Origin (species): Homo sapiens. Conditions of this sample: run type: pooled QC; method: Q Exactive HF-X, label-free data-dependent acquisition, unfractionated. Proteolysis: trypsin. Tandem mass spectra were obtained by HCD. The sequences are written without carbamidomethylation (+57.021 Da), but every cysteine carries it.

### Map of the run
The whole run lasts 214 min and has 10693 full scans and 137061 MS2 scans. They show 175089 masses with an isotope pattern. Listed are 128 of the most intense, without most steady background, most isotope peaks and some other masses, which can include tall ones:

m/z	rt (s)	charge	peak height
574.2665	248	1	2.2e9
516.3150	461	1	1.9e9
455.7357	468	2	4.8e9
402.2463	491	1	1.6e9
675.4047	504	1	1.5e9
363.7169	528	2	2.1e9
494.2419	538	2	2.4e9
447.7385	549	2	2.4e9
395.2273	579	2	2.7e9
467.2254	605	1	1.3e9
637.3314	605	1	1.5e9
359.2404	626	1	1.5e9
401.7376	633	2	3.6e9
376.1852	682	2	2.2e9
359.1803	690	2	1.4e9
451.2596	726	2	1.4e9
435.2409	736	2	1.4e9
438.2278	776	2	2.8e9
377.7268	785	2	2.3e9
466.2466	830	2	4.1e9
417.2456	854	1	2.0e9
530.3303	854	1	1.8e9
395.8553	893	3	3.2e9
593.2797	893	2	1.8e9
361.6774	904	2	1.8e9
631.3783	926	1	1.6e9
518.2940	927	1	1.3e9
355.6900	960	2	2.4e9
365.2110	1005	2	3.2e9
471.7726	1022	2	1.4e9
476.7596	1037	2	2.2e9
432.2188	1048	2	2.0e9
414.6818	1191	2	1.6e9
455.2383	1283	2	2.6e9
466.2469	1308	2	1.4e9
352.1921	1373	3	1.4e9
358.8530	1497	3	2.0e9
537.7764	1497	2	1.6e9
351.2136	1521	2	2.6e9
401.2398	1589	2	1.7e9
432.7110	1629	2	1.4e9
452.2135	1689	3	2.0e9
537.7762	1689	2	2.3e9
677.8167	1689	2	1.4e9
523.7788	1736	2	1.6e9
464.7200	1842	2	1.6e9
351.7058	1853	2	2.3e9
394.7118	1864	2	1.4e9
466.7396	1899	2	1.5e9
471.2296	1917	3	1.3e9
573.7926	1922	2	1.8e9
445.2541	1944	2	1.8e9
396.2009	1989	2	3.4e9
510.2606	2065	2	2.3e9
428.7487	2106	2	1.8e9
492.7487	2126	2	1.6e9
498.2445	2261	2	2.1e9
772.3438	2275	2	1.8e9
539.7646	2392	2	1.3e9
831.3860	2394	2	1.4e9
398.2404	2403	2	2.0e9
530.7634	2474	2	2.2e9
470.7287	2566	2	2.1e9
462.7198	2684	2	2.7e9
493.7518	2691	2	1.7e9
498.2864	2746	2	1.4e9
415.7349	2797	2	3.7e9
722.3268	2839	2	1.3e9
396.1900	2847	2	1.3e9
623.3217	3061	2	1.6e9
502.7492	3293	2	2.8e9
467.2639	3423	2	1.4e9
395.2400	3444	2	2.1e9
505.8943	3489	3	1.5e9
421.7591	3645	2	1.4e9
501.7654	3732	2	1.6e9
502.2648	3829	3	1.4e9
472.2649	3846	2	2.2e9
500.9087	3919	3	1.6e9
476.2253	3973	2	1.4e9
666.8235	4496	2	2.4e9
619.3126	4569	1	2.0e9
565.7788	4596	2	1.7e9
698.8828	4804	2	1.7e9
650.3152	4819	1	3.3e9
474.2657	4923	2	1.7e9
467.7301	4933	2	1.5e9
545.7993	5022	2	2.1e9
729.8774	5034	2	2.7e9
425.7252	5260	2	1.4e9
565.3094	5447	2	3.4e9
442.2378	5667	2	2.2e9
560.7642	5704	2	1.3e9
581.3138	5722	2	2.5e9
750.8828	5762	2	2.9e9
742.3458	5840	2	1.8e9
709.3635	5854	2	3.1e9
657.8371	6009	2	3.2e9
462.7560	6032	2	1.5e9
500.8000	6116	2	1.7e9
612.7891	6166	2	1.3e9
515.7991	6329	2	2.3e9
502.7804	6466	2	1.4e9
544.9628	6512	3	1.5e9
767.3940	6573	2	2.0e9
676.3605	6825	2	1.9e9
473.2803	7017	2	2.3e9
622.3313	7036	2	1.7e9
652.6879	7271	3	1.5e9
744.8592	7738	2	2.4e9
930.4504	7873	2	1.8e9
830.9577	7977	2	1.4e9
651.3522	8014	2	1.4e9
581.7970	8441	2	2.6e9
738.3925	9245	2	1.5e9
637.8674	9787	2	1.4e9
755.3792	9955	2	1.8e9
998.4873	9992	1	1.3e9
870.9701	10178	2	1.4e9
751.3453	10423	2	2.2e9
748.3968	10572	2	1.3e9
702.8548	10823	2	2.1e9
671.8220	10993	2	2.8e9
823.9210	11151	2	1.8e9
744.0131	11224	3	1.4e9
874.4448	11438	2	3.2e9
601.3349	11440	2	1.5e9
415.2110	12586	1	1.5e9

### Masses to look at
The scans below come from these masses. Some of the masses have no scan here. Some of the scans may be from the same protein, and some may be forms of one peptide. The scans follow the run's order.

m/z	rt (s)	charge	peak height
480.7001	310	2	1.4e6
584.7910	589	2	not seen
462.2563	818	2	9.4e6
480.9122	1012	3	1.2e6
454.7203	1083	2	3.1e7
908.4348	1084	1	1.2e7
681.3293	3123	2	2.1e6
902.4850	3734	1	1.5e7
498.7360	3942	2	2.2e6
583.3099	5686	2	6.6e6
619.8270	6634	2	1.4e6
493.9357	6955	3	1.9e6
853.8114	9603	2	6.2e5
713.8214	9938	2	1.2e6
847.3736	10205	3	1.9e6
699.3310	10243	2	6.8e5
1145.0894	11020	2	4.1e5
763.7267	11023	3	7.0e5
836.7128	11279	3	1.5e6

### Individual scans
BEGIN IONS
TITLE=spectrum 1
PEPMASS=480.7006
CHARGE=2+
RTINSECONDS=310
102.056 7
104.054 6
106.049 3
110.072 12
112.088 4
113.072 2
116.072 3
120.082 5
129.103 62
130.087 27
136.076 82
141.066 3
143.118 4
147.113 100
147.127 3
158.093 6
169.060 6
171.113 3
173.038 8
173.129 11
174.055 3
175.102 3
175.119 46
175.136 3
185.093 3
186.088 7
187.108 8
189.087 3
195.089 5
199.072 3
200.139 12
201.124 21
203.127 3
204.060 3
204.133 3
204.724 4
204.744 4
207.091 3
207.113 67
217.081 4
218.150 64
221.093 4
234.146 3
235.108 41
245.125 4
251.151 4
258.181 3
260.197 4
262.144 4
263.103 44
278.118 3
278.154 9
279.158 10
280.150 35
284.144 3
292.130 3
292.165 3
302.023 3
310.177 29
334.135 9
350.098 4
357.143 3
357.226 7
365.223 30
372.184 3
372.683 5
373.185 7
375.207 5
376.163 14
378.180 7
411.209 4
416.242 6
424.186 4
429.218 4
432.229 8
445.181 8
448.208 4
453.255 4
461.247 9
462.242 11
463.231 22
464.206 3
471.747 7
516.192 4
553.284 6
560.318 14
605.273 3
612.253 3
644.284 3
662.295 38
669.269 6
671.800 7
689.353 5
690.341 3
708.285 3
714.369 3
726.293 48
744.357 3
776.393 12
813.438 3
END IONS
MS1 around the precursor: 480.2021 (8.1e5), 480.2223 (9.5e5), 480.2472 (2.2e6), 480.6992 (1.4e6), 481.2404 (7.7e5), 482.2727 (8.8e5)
Peptide call: AYGGSM[+15.9949]CAK 0.99
From: Large ribosomal subunit protein eL34 (RPL34, P49207)
Fragment assignments: 104.05 -> immonium M, 129.10 -> y1-H2O, 130.09 -> y1-NH3, 136.08 -> immonium Y, 147.11 -> y1, 200.14 -> y2-H2O, 201.12 -> y2-NH3, 207.11 -> a2, 218.15 -> y2, 221.09 -> int YG, 235.11 -> b2, 292.13 -> b3, 378.18 -> y3, 445.18 -> y8++, 605.27 -> y6-CH4SO, 612.25 -> y5, 662.30 -> y7-CH4SO, 669.27 -> y6, 708.29 -> y7-H2O, 726.29 -> y7

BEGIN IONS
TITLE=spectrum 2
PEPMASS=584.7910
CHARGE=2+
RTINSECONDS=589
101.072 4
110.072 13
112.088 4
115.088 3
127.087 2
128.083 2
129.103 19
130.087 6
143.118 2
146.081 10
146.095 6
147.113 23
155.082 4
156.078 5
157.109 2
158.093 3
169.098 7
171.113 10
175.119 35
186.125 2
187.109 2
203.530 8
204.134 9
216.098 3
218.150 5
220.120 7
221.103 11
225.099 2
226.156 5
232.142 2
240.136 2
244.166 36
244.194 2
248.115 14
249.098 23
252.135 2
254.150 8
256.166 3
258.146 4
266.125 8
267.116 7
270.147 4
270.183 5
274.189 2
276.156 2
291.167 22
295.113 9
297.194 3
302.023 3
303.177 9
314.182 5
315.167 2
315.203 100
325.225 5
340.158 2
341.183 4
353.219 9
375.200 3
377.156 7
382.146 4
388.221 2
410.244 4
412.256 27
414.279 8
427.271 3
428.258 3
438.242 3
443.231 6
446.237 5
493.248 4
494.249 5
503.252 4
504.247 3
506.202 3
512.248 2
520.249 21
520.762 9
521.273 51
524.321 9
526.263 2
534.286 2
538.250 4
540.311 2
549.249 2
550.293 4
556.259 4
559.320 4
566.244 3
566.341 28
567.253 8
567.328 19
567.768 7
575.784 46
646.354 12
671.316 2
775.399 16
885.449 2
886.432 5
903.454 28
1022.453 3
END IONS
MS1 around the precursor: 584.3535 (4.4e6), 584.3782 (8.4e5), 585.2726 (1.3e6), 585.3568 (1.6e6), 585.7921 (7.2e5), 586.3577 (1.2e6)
Peptide call: QHQESLAAER 0.99
From: FH1/FH2 domain-containing protein 3 (FHOD3, Q2V2M9)
Fragment assignments: 101.07 -> a1, 110.07 -> immonium H, 112.09 -> immonium R-NH3, 157.11 -> y1-H2O, 158.09 -> y1-NH3, 175.12 -> y1, 248.12 -> b2-H2O, 249.10 -> b2-NH3, 256.17 -> int LAA, 266.13 -> b2, 315.17 -> y6-NH3++, 375.20 -> y3, 377.16 -> b3-NH3, 443.23 -> y8-H2O++, 446.24 -> y4, 506.20 -> b4-NH3, 512.25 -> y9-NH3++, 520.76 -> y9++, 559.32 -> y5, 575.78 -> parent-H2O++, 646.35 -> y6, 775.40 -> y7, 885.45 -> y8-H2O, 886.43 -> y8-NH3, 903.45 -> y8

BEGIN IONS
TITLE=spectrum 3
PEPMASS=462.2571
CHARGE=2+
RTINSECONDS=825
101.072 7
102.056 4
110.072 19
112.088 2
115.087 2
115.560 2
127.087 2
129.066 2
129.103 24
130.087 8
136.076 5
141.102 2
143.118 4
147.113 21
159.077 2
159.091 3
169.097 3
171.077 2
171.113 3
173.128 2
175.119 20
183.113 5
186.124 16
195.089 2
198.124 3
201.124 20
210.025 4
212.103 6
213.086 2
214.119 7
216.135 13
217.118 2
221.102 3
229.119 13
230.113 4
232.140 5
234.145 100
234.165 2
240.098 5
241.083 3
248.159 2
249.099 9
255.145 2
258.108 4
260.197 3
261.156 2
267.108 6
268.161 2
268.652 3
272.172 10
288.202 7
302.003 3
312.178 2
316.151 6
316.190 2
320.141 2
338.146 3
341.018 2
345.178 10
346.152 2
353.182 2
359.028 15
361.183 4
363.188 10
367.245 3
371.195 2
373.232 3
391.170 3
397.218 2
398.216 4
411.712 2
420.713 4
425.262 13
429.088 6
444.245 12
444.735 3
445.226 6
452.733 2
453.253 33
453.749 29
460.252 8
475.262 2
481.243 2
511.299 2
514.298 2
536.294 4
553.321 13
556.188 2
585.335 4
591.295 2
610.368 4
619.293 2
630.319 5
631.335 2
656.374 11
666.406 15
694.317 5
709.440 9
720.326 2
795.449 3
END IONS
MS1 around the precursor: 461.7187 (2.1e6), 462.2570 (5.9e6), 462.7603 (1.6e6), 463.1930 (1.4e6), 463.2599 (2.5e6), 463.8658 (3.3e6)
Peptide call: QEIQHLR 0.75; alternatively QELQHIR 0.25
These differ only by I and L, which have the same mass.
From: Sarcolemmal membrane-associated protein (SLMAP, Q14BN4) (or a close relative)
Fragment assignments for the leading candidate: 101.07 -> a1, 102.06 -> immonium E, 110.07 -> immonium H, 112.09 -> immonium R-NH3, 175.12 -> y1, 230.11 -> a2, 240.10 -> b2-H2O, 241.08 -> b2-NH3, 258.11 -> b2, 268.65 -> y4-NH3++, 288.20 -> y2, 353.18 -> b3-H2O, 371.20 -> b3, 425.26 -> y3, 453.25 -> parent-H2O++, 453.75 -> parent-NH3++, 481.24 -> b4-H2O, 536.29 -> y4-NH3, 553.32 -> y4, 666.41 -> y5, 795.45 -> y6

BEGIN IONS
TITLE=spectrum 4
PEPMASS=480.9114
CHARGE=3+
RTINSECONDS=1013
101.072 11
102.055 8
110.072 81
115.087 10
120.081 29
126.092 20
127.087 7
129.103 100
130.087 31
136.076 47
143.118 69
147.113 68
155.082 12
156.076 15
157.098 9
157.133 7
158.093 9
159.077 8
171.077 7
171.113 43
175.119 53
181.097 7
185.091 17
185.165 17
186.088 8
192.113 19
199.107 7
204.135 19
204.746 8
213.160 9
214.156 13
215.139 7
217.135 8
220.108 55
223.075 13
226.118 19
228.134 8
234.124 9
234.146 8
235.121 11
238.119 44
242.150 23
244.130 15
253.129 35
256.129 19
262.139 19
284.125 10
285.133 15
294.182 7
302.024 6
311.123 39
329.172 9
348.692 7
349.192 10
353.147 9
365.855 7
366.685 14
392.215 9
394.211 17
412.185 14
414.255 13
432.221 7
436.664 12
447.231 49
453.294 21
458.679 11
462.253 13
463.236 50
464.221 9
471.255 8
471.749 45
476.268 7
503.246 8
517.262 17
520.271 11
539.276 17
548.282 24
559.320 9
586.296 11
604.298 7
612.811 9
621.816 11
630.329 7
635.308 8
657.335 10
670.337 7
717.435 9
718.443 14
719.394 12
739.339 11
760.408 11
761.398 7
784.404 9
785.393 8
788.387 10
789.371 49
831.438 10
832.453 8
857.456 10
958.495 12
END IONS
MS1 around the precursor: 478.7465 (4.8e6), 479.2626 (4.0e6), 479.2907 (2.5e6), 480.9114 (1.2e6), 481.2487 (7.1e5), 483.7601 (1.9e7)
Peptide call: TPFHTSLHQGTSK 0.99
From: Dematin (DMTN, Q08495)
Fragment assignments: 101.07 -> immonium Q, 110.07 -> immonium H, 120.08 -> immonium F, 129.10 -> y1-H2O, 130.09 -> y1-NH3, 147.11 -> y1, 171.11 -> a2, 181.10 -> b2-H2O, 199.11 -> b2, 234.15 -> y2, 329.17 -> y6++, 365.86 -> y10+++, 392.22 -> y4, 447.23 -> y12+++, 503.25 -> y5-NH3, 520.27 -> y5, 539.28 -> y10-H2O++, 548.28 -> y10++, 604.30 -> b11++, 612.81 -> y11-H2O++, 621.82 -> y11++, 657.34 -> y6, 670.34 -> y12++, 784.40 -> b7, 857.46 -> y8, 958.50 -> y9

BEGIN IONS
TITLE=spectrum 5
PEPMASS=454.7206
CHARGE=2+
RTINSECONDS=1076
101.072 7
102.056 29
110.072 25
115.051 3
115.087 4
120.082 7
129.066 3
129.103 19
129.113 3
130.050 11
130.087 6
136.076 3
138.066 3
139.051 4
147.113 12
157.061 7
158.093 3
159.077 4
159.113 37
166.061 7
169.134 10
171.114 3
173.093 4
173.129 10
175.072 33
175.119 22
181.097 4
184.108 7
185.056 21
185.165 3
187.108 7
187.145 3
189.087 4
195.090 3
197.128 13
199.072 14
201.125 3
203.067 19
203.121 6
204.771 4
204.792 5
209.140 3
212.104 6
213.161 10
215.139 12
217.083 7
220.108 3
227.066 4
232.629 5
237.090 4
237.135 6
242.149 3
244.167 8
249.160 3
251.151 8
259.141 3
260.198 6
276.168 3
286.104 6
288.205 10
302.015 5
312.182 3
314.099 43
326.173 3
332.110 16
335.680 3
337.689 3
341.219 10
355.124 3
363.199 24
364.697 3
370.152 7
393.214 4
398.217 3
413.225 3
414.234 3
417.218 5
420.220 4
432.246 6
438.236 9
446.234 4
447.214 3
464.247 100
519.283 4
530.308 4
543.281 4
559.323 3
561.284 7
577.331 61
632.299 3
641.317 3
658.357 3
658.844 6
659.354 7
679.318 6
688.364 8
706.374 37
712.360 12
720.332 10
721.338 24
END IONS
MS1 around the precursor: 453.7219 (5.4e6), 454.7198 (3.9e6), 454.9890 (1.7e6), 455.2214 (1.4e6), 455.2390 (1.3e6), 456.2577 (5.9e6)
Peptide call: DSEITSTR 0.99
From: Sarcolemmal membrane-associated protein (SLMAP, Q14BN4)
Fragment assignments: 102.06 -> immonium E, 129.11 -> immonium R, 158.09 -> y1-NH3, 175.07 -> a2, 175.12 -> y1, 185.06 -> b2-H2O, 187.15 -> int IT-CO, 189.09 -> int TS, 197.13 -> int IT-H2O, 199.07 -> int SE-H2O, 203.07 -> b2, 215.14 -> int IT, 217.08 -> int SE, 232.63 -> y4++, 259.14 -> y2-NH3, 276.17 -> y2, 314.10 -> b3-H2O, 332.11 -> b3, 363.20 -> y3, 446.23 -> y4-H2O, 464.25 -> y4, 559.32 -> y5-H2O, 577.33 -> y5, 688.36 -> y6-H2O, 706.37 -> y6

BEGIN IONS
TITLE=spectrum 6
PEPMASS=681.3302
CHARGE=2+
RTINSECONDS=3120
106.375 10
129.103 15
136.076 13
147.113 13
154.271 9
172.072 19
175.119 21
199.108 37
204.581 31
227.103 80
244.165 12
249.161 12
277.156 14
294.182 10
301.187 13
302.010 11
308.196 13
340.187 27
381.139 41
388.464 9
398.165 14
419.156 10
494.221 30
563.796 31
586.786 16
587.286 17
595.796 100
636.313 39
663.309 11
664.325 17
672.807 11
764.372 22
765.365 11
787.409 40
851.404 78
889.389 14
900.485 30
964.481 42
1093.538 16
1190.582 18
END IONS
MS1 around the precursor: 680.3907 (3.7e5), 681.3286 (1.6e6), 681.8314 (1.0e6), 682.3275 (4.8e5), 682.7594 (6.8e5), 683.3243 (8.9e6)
Peptide call: GNPELSQSNLM[+15.9949]R 0.99
From: Iron-sulfur cluster transfer protein NUBPL (NUBPL, Q8TB37)
Fragment assignments: 172.07 -> b2, 175.12 -> y1, 199.11 -> int PE-CO, 227.10 -> int PE, 340.19 -> int PEL, 381.14 -> b4-NH3, 398.17 -> b4, 494.22 -> b5-NH3, 563.80 -> y10-CH4SO++, 586.79 -> y10-H2O++, 587.29 -> y10-NH3++, 595.80 -> y10++, 636.31 -> y5, 764.37 -> y6, 787.41 -> y7-CH4SO, 851.40 -> y7, 900.49 -> y8-CH4SO, 964.48 -> y8, 1093.54 -> y9, 1190.58 -> y10

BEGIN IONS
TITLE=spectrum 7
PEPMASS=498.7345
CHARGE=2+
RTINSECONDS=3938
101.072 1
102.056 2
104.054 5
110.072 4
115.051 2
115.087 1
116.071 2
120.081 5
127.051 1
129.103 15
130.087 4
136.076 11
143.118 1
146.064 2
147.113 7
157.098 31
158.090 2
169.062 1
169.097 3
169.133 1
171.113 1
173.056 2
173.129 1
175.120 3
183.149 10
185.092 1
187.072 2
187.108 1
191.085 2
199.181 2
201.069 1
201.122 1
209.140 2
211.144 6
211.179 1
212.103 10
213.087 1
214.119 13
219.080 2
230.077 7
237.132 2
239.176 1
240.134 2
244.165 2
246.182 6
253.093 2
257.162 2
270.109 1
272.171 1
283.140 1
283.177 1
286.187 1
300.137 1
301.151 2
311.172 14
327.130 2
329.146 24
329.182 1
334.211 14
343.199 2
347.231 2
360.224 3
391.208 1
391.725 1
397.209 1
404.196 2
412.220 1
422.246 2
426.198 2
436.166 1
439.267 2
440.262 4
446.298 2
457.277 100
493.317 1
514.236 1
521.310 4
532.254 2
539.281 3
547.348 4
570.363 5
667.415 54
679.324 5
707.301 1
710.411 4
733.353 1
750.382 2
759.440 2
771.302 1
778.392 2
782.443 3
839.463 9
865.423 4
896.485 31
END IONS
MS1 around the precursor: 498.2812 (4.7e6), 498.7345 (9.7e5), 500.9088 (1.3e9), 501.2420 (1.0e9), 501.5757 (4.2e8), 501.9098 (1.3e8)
Peptide call: MSVFQCPK 0.90
From: Iron-sulfur cluster transfer protein NUBPL (NUBPL, Q8TB37)
Fragment assignments: 101.07 -> immonium Q, 104.05 -> immonium M, 120.08 -> immonium F, 129.10 -> y1-H2O, 130.09 -> y1-NH3, 147.11 -> y1, 191.09 -> a2, 201.07 -> b2-H2O, 219.08 -> b2, 244.17 -> y2, 300.14 -> b3-H2O, 404.20 -> y3, 532.25 -> y4, 679.32 -> y5, 778.39 -> y6, 865.42 -> y7

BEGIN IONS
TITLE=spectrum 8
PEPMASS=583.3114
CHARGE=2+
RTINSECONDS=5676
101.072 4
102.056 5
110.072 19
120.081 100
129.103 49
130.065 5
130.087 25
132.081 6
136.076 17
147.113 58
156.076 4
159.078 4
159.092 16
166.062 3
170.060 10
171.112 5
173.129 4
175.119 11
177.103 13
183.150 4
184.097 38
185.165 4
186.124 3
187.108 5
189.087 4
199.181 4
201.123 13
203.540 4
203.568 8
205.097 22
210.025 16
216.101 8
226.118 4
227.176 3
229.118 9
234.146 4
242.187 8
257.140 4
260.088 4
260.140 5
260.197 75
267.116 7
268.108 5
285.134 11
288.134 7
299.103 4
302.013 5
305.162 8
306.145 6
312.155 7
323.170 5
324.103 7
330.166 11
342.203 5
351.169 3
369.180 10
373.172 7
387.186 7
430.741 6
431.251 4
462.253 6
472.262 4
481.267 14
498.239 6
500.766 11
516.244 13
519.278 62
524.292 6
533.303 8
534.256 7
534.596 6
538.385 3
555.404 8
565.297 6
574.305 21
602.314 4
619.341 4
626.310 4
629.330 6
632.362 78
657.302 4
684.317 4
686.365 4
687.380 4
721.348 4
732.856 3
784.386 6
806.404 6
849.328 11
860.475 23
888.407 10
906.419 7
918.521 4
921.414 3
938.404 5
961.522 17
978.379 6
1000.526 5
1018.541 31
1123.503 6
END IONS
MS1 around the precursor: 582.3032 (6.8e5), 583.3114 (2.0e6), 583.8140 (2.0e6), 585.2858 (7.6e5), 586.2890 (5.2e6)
Peptide call: FGTK[+100.0160]LGSDIK 0.90
From: 3-ketoacyl-CoA thiolase, mitochondrial (ACAA2, P42765)
Fragment assignments: 120.08 -> immonium F, 129.10 -> y1-H2O, 130.09 -> y1-NH3, 147.11 -> y1, 159.08 -> int GT, 171.11 -> int LG, 177.10 -> a2, 201.12 -> int DI-CO, 205.10 -> b2, 229.12 -> int DI, 242.19 -> y2-H2O, 260.09 -> int GSD, 260.14 -> y5++, 260.20 -> y2, 288.13 -> b3-H2O, 306.15 -> b3, 312.16 -> int TK[+100.0160]-H2O, 330.17 -> int TK[+100.0160], 342.20 -> int K[+100.0160]L, 369.18 -> int GTK[+100.0160]-H2O, 373.17 -> int LGSD, 387.19 -> int GTK[+100.0160], 430.74 -> y7++, 462.25 -> y4, 472.26 -> y8-H2O++, 481.27 -> y8++, 500.77 -> y9-H2O++, 516.24 -> b4-H2O, 519.28 -> y5, 534.26 -> b4, 574.31 -> parent-H2O++, 629.33 -> b5-H2O, 632.36 -> y6, 860.48 -> y7, 888.41 -> b8-H2O, 906.42 -> b8, 961.52 -> y8, 1000.53 -> y9-H2O, 1018.54 -> y9

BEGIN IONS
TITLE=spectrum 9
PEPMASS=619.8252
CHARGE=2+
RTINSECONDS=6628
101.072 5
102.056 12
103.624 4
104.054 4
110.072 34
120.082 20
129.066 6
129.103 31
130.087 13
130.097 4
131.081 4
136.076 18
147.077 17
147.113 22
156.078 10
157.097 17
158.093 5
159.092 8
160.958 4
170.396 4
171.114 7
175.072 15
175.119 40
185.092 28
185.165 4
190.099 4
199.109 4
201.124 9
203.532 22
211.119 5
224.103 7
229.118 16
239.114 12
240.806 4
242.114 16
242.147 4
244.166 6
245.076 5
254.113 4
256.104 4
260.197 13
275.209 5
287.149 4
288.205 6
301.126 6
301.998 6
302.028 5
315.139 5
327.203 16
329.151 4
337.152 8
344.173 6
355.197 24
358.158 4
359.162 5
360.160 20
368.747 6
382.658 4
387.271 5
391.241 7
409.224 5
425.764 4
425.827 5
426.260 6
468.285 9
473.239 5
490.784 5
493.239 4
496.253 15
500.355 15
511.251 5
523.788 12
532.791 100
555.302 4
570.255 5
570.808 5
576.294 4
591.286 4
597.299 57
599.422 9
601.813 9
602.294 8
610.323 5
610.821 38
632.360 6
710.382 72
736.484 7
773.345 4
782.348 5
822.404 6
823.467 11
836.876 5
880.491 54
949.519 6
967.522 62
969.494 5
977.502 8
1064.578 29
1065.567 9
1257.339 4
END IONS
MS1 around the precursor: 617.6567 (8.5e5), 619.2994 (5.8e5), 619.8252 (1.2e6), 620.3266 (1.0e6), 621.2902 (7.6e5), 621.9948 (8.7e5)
Peptide call: SSPSGLLTSSFR 0.99
From: FH1/FH2 domain-containing protein 3 (FHOD3, Q2V2M9)
Fragment assignments: 120.08 -> immonium F, 147.08 -> a2, 157.10 -> int SP-CO, 158.09 -> y1-NH3, 171.11 -> int GL, 175.07 -> b2, 175.12 -> y1, 185.09 -> int SP, 224.10 -> int PSG-H2O, 242.11 -> int PSG, 254.11 -> b3-H2O, 355.20 -> int PSGL, 359.16 -> b4, 409.22 -> y3, 468.29 -> int PSGLL, 496.25 -> y4, 511.25 -> b6-H2O, 523.79 -> y10-H2O++, 532.79 -> y10++, 597.30 -> y5, 610.82 -> parent-H2O++, 710.38 -> y6, 823.47 -> y7, 880.49 -> y8, 949.52 -> y9-H2O, 967.52 -> y9, 1064.58 -> y10

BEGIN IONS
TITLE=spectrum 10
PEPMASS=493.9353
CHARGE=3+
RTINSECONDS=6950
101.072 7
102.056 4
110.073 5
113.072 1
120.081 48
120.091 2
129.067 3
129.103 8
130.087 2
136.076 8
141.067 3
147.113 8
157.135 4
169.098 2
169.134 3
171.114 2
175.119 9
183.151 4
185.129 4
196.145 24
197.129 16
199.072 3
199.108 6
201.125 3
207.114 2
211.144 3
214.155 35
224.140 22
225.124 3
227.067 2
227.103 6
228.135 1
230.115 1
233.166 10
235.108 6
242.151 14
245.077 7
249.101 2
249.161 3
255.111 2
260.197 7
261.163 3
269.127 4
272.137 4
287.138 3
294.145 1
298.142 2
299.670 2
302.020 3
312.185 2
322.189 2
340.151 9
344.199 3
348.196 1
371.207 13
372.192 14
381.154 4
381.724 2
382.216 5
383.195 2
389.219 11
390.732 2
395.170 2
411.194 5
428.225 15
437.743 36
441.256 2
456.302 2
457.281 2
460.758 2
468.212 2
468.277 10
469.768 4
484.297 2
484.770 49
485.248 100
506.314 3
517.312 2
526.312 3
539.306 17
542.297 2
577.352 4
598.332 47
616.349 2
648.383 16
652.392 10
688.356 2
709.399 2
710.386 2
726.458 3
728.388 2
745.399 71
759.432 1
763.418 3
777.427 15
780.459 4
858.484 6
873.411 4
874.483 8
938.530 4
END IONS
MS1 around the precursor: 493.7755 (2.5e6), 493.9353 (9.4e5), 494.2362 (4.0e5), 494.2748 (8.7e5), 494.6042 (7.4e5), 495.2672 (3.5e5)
Peptide call: EDLALGTQLAGVHR 0.90
From: FH1/FH2 domain-containing protein 3 (FHOD3, Q2V2M9)
Fragment assignments: 101.07 -> immonium Q, 102.06 -> a1, 110.07 -> immonium H, 175.12 -> y1, 227.07 -> b2-H2O, 245.08 -> b2, 312.19 -> y2, 340.15 -> b3-H2O, 382.22 -> y7-NH3++, 390.73 -> y7++, 411.19 -> b4-H2O, 441.26 -> y8++, 460.76 -> y9-H2O++, 468.28 -> y4, 469.77 -> y9++, 517.31 -> y10-H2O++, 526.31 -> y10++, 539.31 -> y5, 542.30 -> b5, 652.39 -> y6, 763.42 -> y7-NH3, 780.46 -> y7, 938.53 -> y9

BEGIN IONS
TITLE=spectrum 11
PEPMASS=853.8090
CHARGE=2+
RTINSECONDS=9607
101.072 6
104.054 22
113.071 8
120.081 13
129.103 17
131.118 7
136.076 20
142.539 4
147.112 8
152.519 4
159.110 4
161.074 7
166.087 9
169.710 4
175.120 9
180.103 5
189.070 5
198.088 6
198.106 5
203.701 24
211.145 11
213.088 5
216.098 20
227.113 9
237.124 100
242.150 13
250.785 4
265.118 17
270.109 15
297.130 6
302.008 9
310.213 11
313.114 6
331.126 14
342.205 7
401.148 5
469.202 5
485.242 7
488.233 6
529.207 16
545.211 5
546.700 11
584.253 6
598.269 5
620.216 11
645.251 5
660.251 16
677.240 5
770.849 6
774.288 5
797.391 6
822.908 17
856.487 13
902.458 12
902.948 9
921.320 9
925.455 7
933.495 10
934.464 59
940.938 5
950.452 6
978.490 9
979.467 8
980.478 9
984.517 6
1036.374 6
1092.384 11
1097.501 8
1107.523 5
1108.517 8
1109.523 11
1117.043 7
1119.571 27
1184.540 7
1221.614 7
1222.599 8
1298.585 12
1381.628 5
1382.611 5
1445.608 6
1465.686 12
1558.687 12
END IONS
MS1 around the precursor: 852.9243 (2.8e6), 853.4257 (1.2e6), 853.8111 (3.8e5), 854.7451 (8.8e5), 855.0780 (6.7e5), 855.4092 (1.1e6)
Peptide call: DPGMGAMGGM[+15.9949]GGGM[+15.9949]GGGMF 0.90
From: 60 kDa heat shock protein, mitochondrial (HSPD1, P10809)
Fragment assignments: 104.05 -> immonium M, 120.08 -> immonium F, 166.09 -> y1, 213.09 -> b2, 270.11 -> b3, 297.13 -> y2, 401.15 -> b4, 529.21 -> b6, 660.25 -> b7, 774.29 -> b9, 921.32 -> b10, 1092.38 -> b13

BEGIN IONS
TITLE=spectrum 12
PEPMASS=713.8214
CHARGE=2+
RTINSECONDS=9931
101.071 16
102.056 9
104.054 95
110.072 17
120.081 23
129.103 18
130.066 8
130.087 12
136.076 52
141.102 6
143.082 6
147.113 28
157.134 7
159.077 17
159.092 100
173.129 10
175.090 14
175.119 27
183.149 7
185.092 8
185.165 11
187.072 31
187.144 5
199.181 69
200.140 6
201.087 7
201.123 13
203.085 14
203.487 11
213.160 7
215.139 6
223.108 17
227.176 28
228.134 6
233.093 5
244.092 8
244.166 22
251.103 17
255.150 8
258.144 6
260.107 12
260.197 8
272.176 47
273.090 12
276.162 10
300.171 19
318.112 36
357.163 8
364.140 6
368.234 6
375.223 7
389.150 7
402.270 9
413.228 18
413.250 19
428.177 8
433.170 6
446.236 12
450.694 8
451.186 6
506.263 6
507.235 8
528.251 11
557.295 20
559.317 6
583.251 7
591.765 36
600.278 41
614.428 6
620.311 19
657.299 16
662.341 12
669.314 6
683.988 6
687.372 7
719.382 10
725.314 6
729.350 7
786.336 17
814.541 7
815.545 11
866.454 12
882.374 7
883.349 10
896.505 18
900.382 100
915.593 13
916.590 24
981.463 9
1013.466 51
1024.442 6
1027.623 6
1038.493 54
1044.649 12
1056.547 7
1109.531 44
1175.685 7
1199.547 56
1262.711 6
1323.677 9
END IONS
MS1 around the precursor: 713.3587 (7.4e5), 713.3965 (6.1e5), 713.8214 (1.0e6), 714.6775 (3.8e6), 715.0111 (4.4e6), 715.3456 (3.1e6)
Peptide call: DAMAGDFVNMVEK 0.99
From: 60 kDa heat shock protein, mitochondrial (HSPD1, P10809)
Fragment assignments: 102.06 -> immonium E, 104.05 -> immonium M, 120.08 -> immonium F, 129.10 -> y1-H2O, 130.09 -> y1-NH3, 147.11 -> y1, 159.08 -> a2, 187.07 -> b2, 244.09 -> int AGD, 258.14 -> y2-H2O, 260.11 -> int MAG, 318.11 -> b3, 375.22 -> y3, 389.15 -> b4, 506.26 -> y4, 620.31 -> y5, 719.38 -> y6, 866.45 -> y7, 981.46 -> y8, 1038.49 -> y9, 1109.53 -> y10

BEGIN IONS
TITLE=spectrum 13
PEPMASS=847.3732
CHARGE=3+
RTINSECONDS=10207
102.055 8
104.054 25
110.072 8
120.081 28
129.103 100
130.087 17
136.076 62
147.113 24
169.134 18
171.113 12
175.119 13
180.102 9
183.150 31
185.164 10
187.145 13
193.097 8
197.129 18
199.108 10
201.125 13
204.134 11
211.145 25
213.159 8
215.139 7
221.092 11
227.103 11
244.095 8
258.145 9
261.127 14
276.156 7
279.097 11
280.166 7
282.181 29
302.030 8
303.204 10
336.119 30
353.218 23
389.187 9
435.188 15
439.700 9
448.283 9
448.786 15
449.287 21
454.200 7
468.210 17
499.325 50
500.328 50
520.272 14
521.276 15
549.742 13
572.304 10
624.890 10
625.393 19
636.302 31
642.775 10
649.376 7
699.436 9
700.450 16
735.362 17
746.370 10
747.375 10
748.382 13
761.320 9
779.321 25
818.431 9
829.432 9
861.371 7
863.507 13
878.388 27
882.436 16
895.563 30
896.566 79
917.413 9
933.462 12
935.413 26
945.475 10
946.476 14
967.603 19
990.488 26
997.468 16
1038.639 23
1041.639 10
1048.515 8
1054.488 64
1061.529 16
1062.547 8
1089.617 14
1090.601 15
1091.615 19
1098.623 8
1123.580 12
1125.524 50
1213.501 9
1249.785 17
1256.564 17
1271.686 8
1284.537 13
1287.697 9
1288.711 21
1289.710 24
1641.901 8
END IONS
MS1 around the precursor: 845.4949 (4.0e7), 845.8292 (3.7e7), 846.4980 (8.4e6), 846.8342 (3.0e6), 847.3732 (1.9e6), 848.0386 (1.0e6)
Peptide call: IM[+15.9949]QSSSEVGYDAMAGDFVNM[+15.9949]VEK 0.99
From: 60 kDa heat shock protein, mitochondrial (HSPD1, P10809)
Fragment assignments: 102.06 -> immonium E, 104.05 -> immonium M, 120.08 -> immonium F, 129.10 -> y1-H2O, 130.09 -> y1-NH3, 136.08 -> immonium Y, 147.11 -> y1, 197.13 -> b2-CH4SO, 244.10 -> int AGD, 258.15 -> y2-H2O, 261.13 -> b2, 276.16 -> y2, 336.12 -> int GYD, 389.19 -> b3, 435.19 -> int VGYD, 572.30 -> y5-CH4SO, 636.30 -> y5, 735.36 -> y6, 761.32 -> b7-H2O, 779.32 -> b7, 861.37 -> b8-NH3, 878.39 -> b8, 882.44 -> y7, 917.41 -> b9-H2O, 933.46 -> y8-CH4SO, 935.41 -> b9, 990.49 -> y9-CH4SO, 997.47 -> y8, 1054.49 -> y9, 1061.53 -> y10-CH4SO, 1125.52 -> y10, 1213.50 -> b11, 1256.56 -> y11, 1284.54 -> b12

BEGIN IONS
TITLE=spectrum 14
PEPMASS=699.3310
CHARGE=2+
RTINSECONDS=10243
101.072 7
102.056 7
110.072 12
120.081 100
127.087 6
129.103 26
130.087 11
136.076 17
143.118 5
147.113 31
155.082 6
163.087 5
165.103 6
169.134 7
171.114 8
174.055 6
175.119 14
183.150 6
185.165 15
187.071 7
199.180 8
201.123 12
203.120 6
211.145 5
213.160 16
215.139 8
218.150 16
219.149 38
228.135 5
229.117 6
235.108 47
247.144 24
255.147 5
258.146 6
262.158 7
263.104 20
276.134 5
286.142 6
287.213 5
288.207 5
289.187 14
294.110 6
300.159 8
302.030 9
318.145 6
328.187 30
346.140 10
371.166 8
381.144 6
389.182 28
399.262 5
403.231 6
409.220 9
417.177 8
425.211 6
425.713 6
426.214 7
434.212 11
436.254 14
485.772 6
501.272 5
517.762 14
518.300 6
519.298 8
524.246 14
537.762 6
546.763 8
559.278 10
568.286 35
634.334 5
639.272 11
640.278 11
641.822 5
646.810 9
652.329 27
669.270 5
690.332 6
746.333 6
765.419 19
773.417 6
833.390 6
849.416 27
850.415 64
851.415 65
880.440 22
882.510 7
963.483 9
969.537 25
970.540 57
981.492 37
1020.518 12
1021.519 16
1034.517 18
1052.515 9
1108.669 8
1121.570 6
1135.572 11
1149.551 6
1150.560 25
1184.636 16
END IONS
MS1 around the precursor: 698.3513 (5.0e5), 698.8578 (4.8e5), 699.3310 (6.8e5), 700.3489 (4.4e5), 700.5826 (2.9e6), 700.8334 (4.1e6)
Peptide call: DFT[-18.0106]ATDLSEFAAK 0.75; alternatively DFTAT[-18.0106]DLSEFAAK 0.10
Localization is not certain.
From: 3-ketoacyl-CoA thiolase, mitochondrial (ACAA2, P42765), if the peptide is right
Fragment assignments for the leading candidate: 102.06 -> immonium E, 120.08 -> immonium F, 129.10 -> y1-H2O, 130.09 -> y1-NH3, 147.11 -> y1, 201.12 -> y2-NH3, 218.15 -> y2, 235.11 -> a2, 263.10 -> b2, 289.19 -> y3, 318.15 -> a3, 346.14 -> b3, 389.18 -> a4, 417.18 -> b4, 436.25 -> y4, 517.76 -> y10-H2O++, 559.28 -> y11-H2O++, 568.29 -> y11++, 641.82 -> y12++, 652.33 -> y6, 690.33 -> parent-H2O++, 746.33 -> b7, 765.42 -> y7, 880.44 -> y8, 963.48 -> y9-H2O, 981.49 -> y9, 1034.52 -> y10-H2O, 1052.52 -> y10, 1135.57 -> y11

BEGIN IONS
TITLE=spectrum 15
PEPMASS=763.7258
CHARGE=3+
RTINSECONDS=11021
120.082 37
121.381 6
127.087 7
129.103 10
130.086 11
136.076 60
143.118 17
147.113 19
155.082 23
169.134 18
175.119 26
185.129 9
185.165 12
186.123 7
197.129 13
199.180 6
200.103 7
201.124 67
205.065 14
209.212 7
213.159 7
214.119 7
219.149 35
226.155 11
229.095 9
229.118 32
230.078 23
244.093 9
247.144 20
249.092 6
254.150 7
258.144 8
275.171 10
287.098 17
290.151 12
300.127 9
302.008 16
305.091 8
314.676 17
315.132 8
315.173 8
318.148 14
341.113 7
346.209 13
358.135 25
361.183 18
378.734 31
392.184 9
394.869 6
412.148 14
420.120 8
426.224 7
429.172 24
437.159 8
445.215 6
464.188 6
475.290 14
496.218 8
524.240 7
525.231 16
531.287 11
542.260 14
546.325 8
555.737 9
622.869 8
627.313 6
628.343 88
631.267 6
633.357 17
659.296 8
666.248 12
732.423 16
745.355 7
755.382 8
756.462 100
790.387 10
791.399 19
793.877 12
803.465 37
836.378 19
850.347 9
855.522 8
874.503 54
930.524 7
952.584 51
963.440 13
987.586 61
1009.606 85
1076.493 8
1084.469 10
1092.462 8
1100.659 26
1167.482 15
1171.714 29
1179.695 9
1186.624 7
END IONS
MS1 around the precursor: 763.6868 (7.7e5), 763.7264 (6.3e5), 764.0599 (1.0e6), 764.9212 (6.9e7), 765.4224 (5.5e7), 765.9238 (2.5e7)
Peptide call: FVSGCDPSIM[+15.9949]GIGPVPAISGALK 0.98
From: 3-ketoacyl-CoA thiolase, mitochondrial (ACAA2, P42765)
Fragment assignments: 120.08 -> immonium F, 129.10 -> y1-H2O, 130.09 -> y1-NH3, 147.11 -> y1, 219.15 -> a2, 247.14 -> b2, 254.15 -> int GPV, 258.14 -> int ISG, 305.09 -> int SGC, 318.15 -> int IM[+15.9949]G, 378.73 -> y8++, 420.12 -> int SGCD, 445.22 -> int PSIM[+15.9949], 475.29 -> y5, 756.46 -> y8, 850.35 -> b8, 952.58 -> y10, 1009.61 -> y11, 1167.48 -> b11

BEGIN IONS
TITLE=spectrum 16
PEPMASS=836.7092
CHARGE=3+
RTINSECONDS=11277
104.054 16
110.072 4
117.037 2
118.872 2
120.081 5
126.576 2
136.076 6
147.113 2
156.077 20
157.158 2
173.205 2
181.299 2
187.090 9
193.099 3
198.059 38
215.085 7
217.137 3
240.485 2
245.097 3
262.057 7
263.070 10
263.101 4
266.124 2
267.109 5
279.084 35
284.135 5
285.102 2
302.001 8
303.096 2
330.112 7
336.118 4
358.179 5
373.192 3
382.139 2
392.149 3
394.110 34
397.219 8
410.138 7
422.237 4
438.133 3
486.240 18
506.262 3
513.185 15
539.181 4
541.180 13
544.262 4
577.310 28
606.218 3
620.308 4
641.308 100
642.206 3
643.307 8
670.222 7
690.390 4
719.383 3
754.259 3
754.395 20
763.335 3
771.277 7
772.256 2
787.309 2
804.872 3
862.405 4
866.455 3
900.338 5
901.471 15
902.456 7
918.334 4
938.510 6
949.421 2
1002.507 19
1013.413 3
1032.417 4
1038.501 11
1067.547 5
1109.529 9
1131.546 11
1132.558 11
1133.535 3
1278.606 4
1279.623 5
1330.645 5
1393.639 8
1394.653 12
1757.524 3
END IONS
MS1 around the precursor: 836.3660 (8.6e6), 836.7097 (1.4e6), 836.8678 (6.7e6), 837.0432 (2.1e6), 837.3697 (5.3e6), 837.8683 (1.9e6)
Against scan 12, the neutral mass is about 1081.48 Da heavier. Recurring here: scan 12's y1, y4, y5, y6, y7, y9 and y10.
Peptide call: IMQSSSEVGYDAMAGDFVNMVEK 0.90
From: 60 kDa heat shock protein, mitochondrial (HSPD1, P10809)
Fragment assignments: 104.05 -> immonium M, 120.08 -> immonium F, 136.08 -> immonium Y, 147.11 -> y1, 217.14 -> a2, 373.19 -> b3, 506.26 -> y4, 620.31 -> y5, 719.38 -> y6, 763.34 -> b7, 862.41 -> b8, 866.46 -> y7, 1038.50 -> y9, 1109.53 -> y10

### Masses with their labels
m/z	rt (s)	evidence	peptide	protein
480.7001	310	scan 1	AYGGSM[+15.9949]CAK	RPL34
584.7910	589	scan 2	QHQESLAAER	FHOD3
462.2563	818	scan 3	QEIQHLR (I or L uncertain)	SLMAP (or a close relative)
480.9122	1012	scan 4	TPFHTSLHQGTSK	DMTN
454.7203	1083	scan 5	DSEITSTR	SLMAP
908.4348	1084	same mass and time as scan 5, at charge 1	DSEITSTR	SLMAP
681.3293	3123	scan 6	GNPELSQSNLM[+15.9949]R	NUBPL
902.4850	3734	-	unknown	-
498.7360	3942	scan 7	MSVFQCPK	NUBPL
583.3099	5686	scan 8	FGTK[+100.0160]LGSDIK	ACAA2
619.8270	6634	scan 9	SSPSGLLTSSFR	FHOD3
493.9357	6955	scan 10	EDLALGTQLAGVHR	FHOD3
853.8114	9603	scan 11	DPGMGAMGGM[+15.9949]GGGM[+15.9949]GGGMF	HSPD1
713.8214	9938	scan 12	DAMAGDFVNMVEK	HSPD1
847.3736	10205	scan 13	IM[+15.9949]QSSSEVGYDAMAGDFVNM[+15.9949]VEK	HSPD1
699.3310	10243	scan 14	DFT[-18.0106]ATDLSEFAAK (uncertain)	ACAA2, if the peptide is right
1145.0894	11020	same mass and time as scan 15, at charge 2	FVSGCDPSIM[+15.9949]GIGPVPAISGALK	ACAA2
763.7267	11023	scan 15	FVSGCDPSIM[+15.9949]GIGPVPAISGALK	ACAA2
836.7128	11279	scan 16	IMQSSSEVGYDAMAGDFVNMVEK	HSPD1

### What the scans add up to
- Scans 2, 9 and 10: 3 peptides of FH1/FH2 domain-containing protein 3 (FHOD3, Q2V2M9). These scans cover residues 35-48 and 438-459 of its 1422 residues.
- Scans 3 and 5: 2 peptides of Sarcolemmal membrane-associated protein (SLMAP, Q14BN4). These scans cover residues 497-503 and 567-574 of its 828 residues. 1 of the peptides could also come from a close relative.
- Scans 6 and 7: 2 peptides of Iron-sulfur cluster transfer protein NUBPL (NUBPL, Q8TB37). These scans cover residues 121-132 and 239-246 of its 319 residues.
- Scans 8 and 15: 2 peptides of 3-ketoacyl-CoA thiolase, mitochondrial (ACAA2, P42765). These scans cover residues 134-143 and 283-305 of its 397 residues. Scan 14 may belong here too.
- Scans 11, 12, 13 and 16: 3 peptides of 60 kDa heat shock protein, mitochondrial (HSPD1, P10809). These scans cover residues 494-516 and 555-573 of its 573 residues.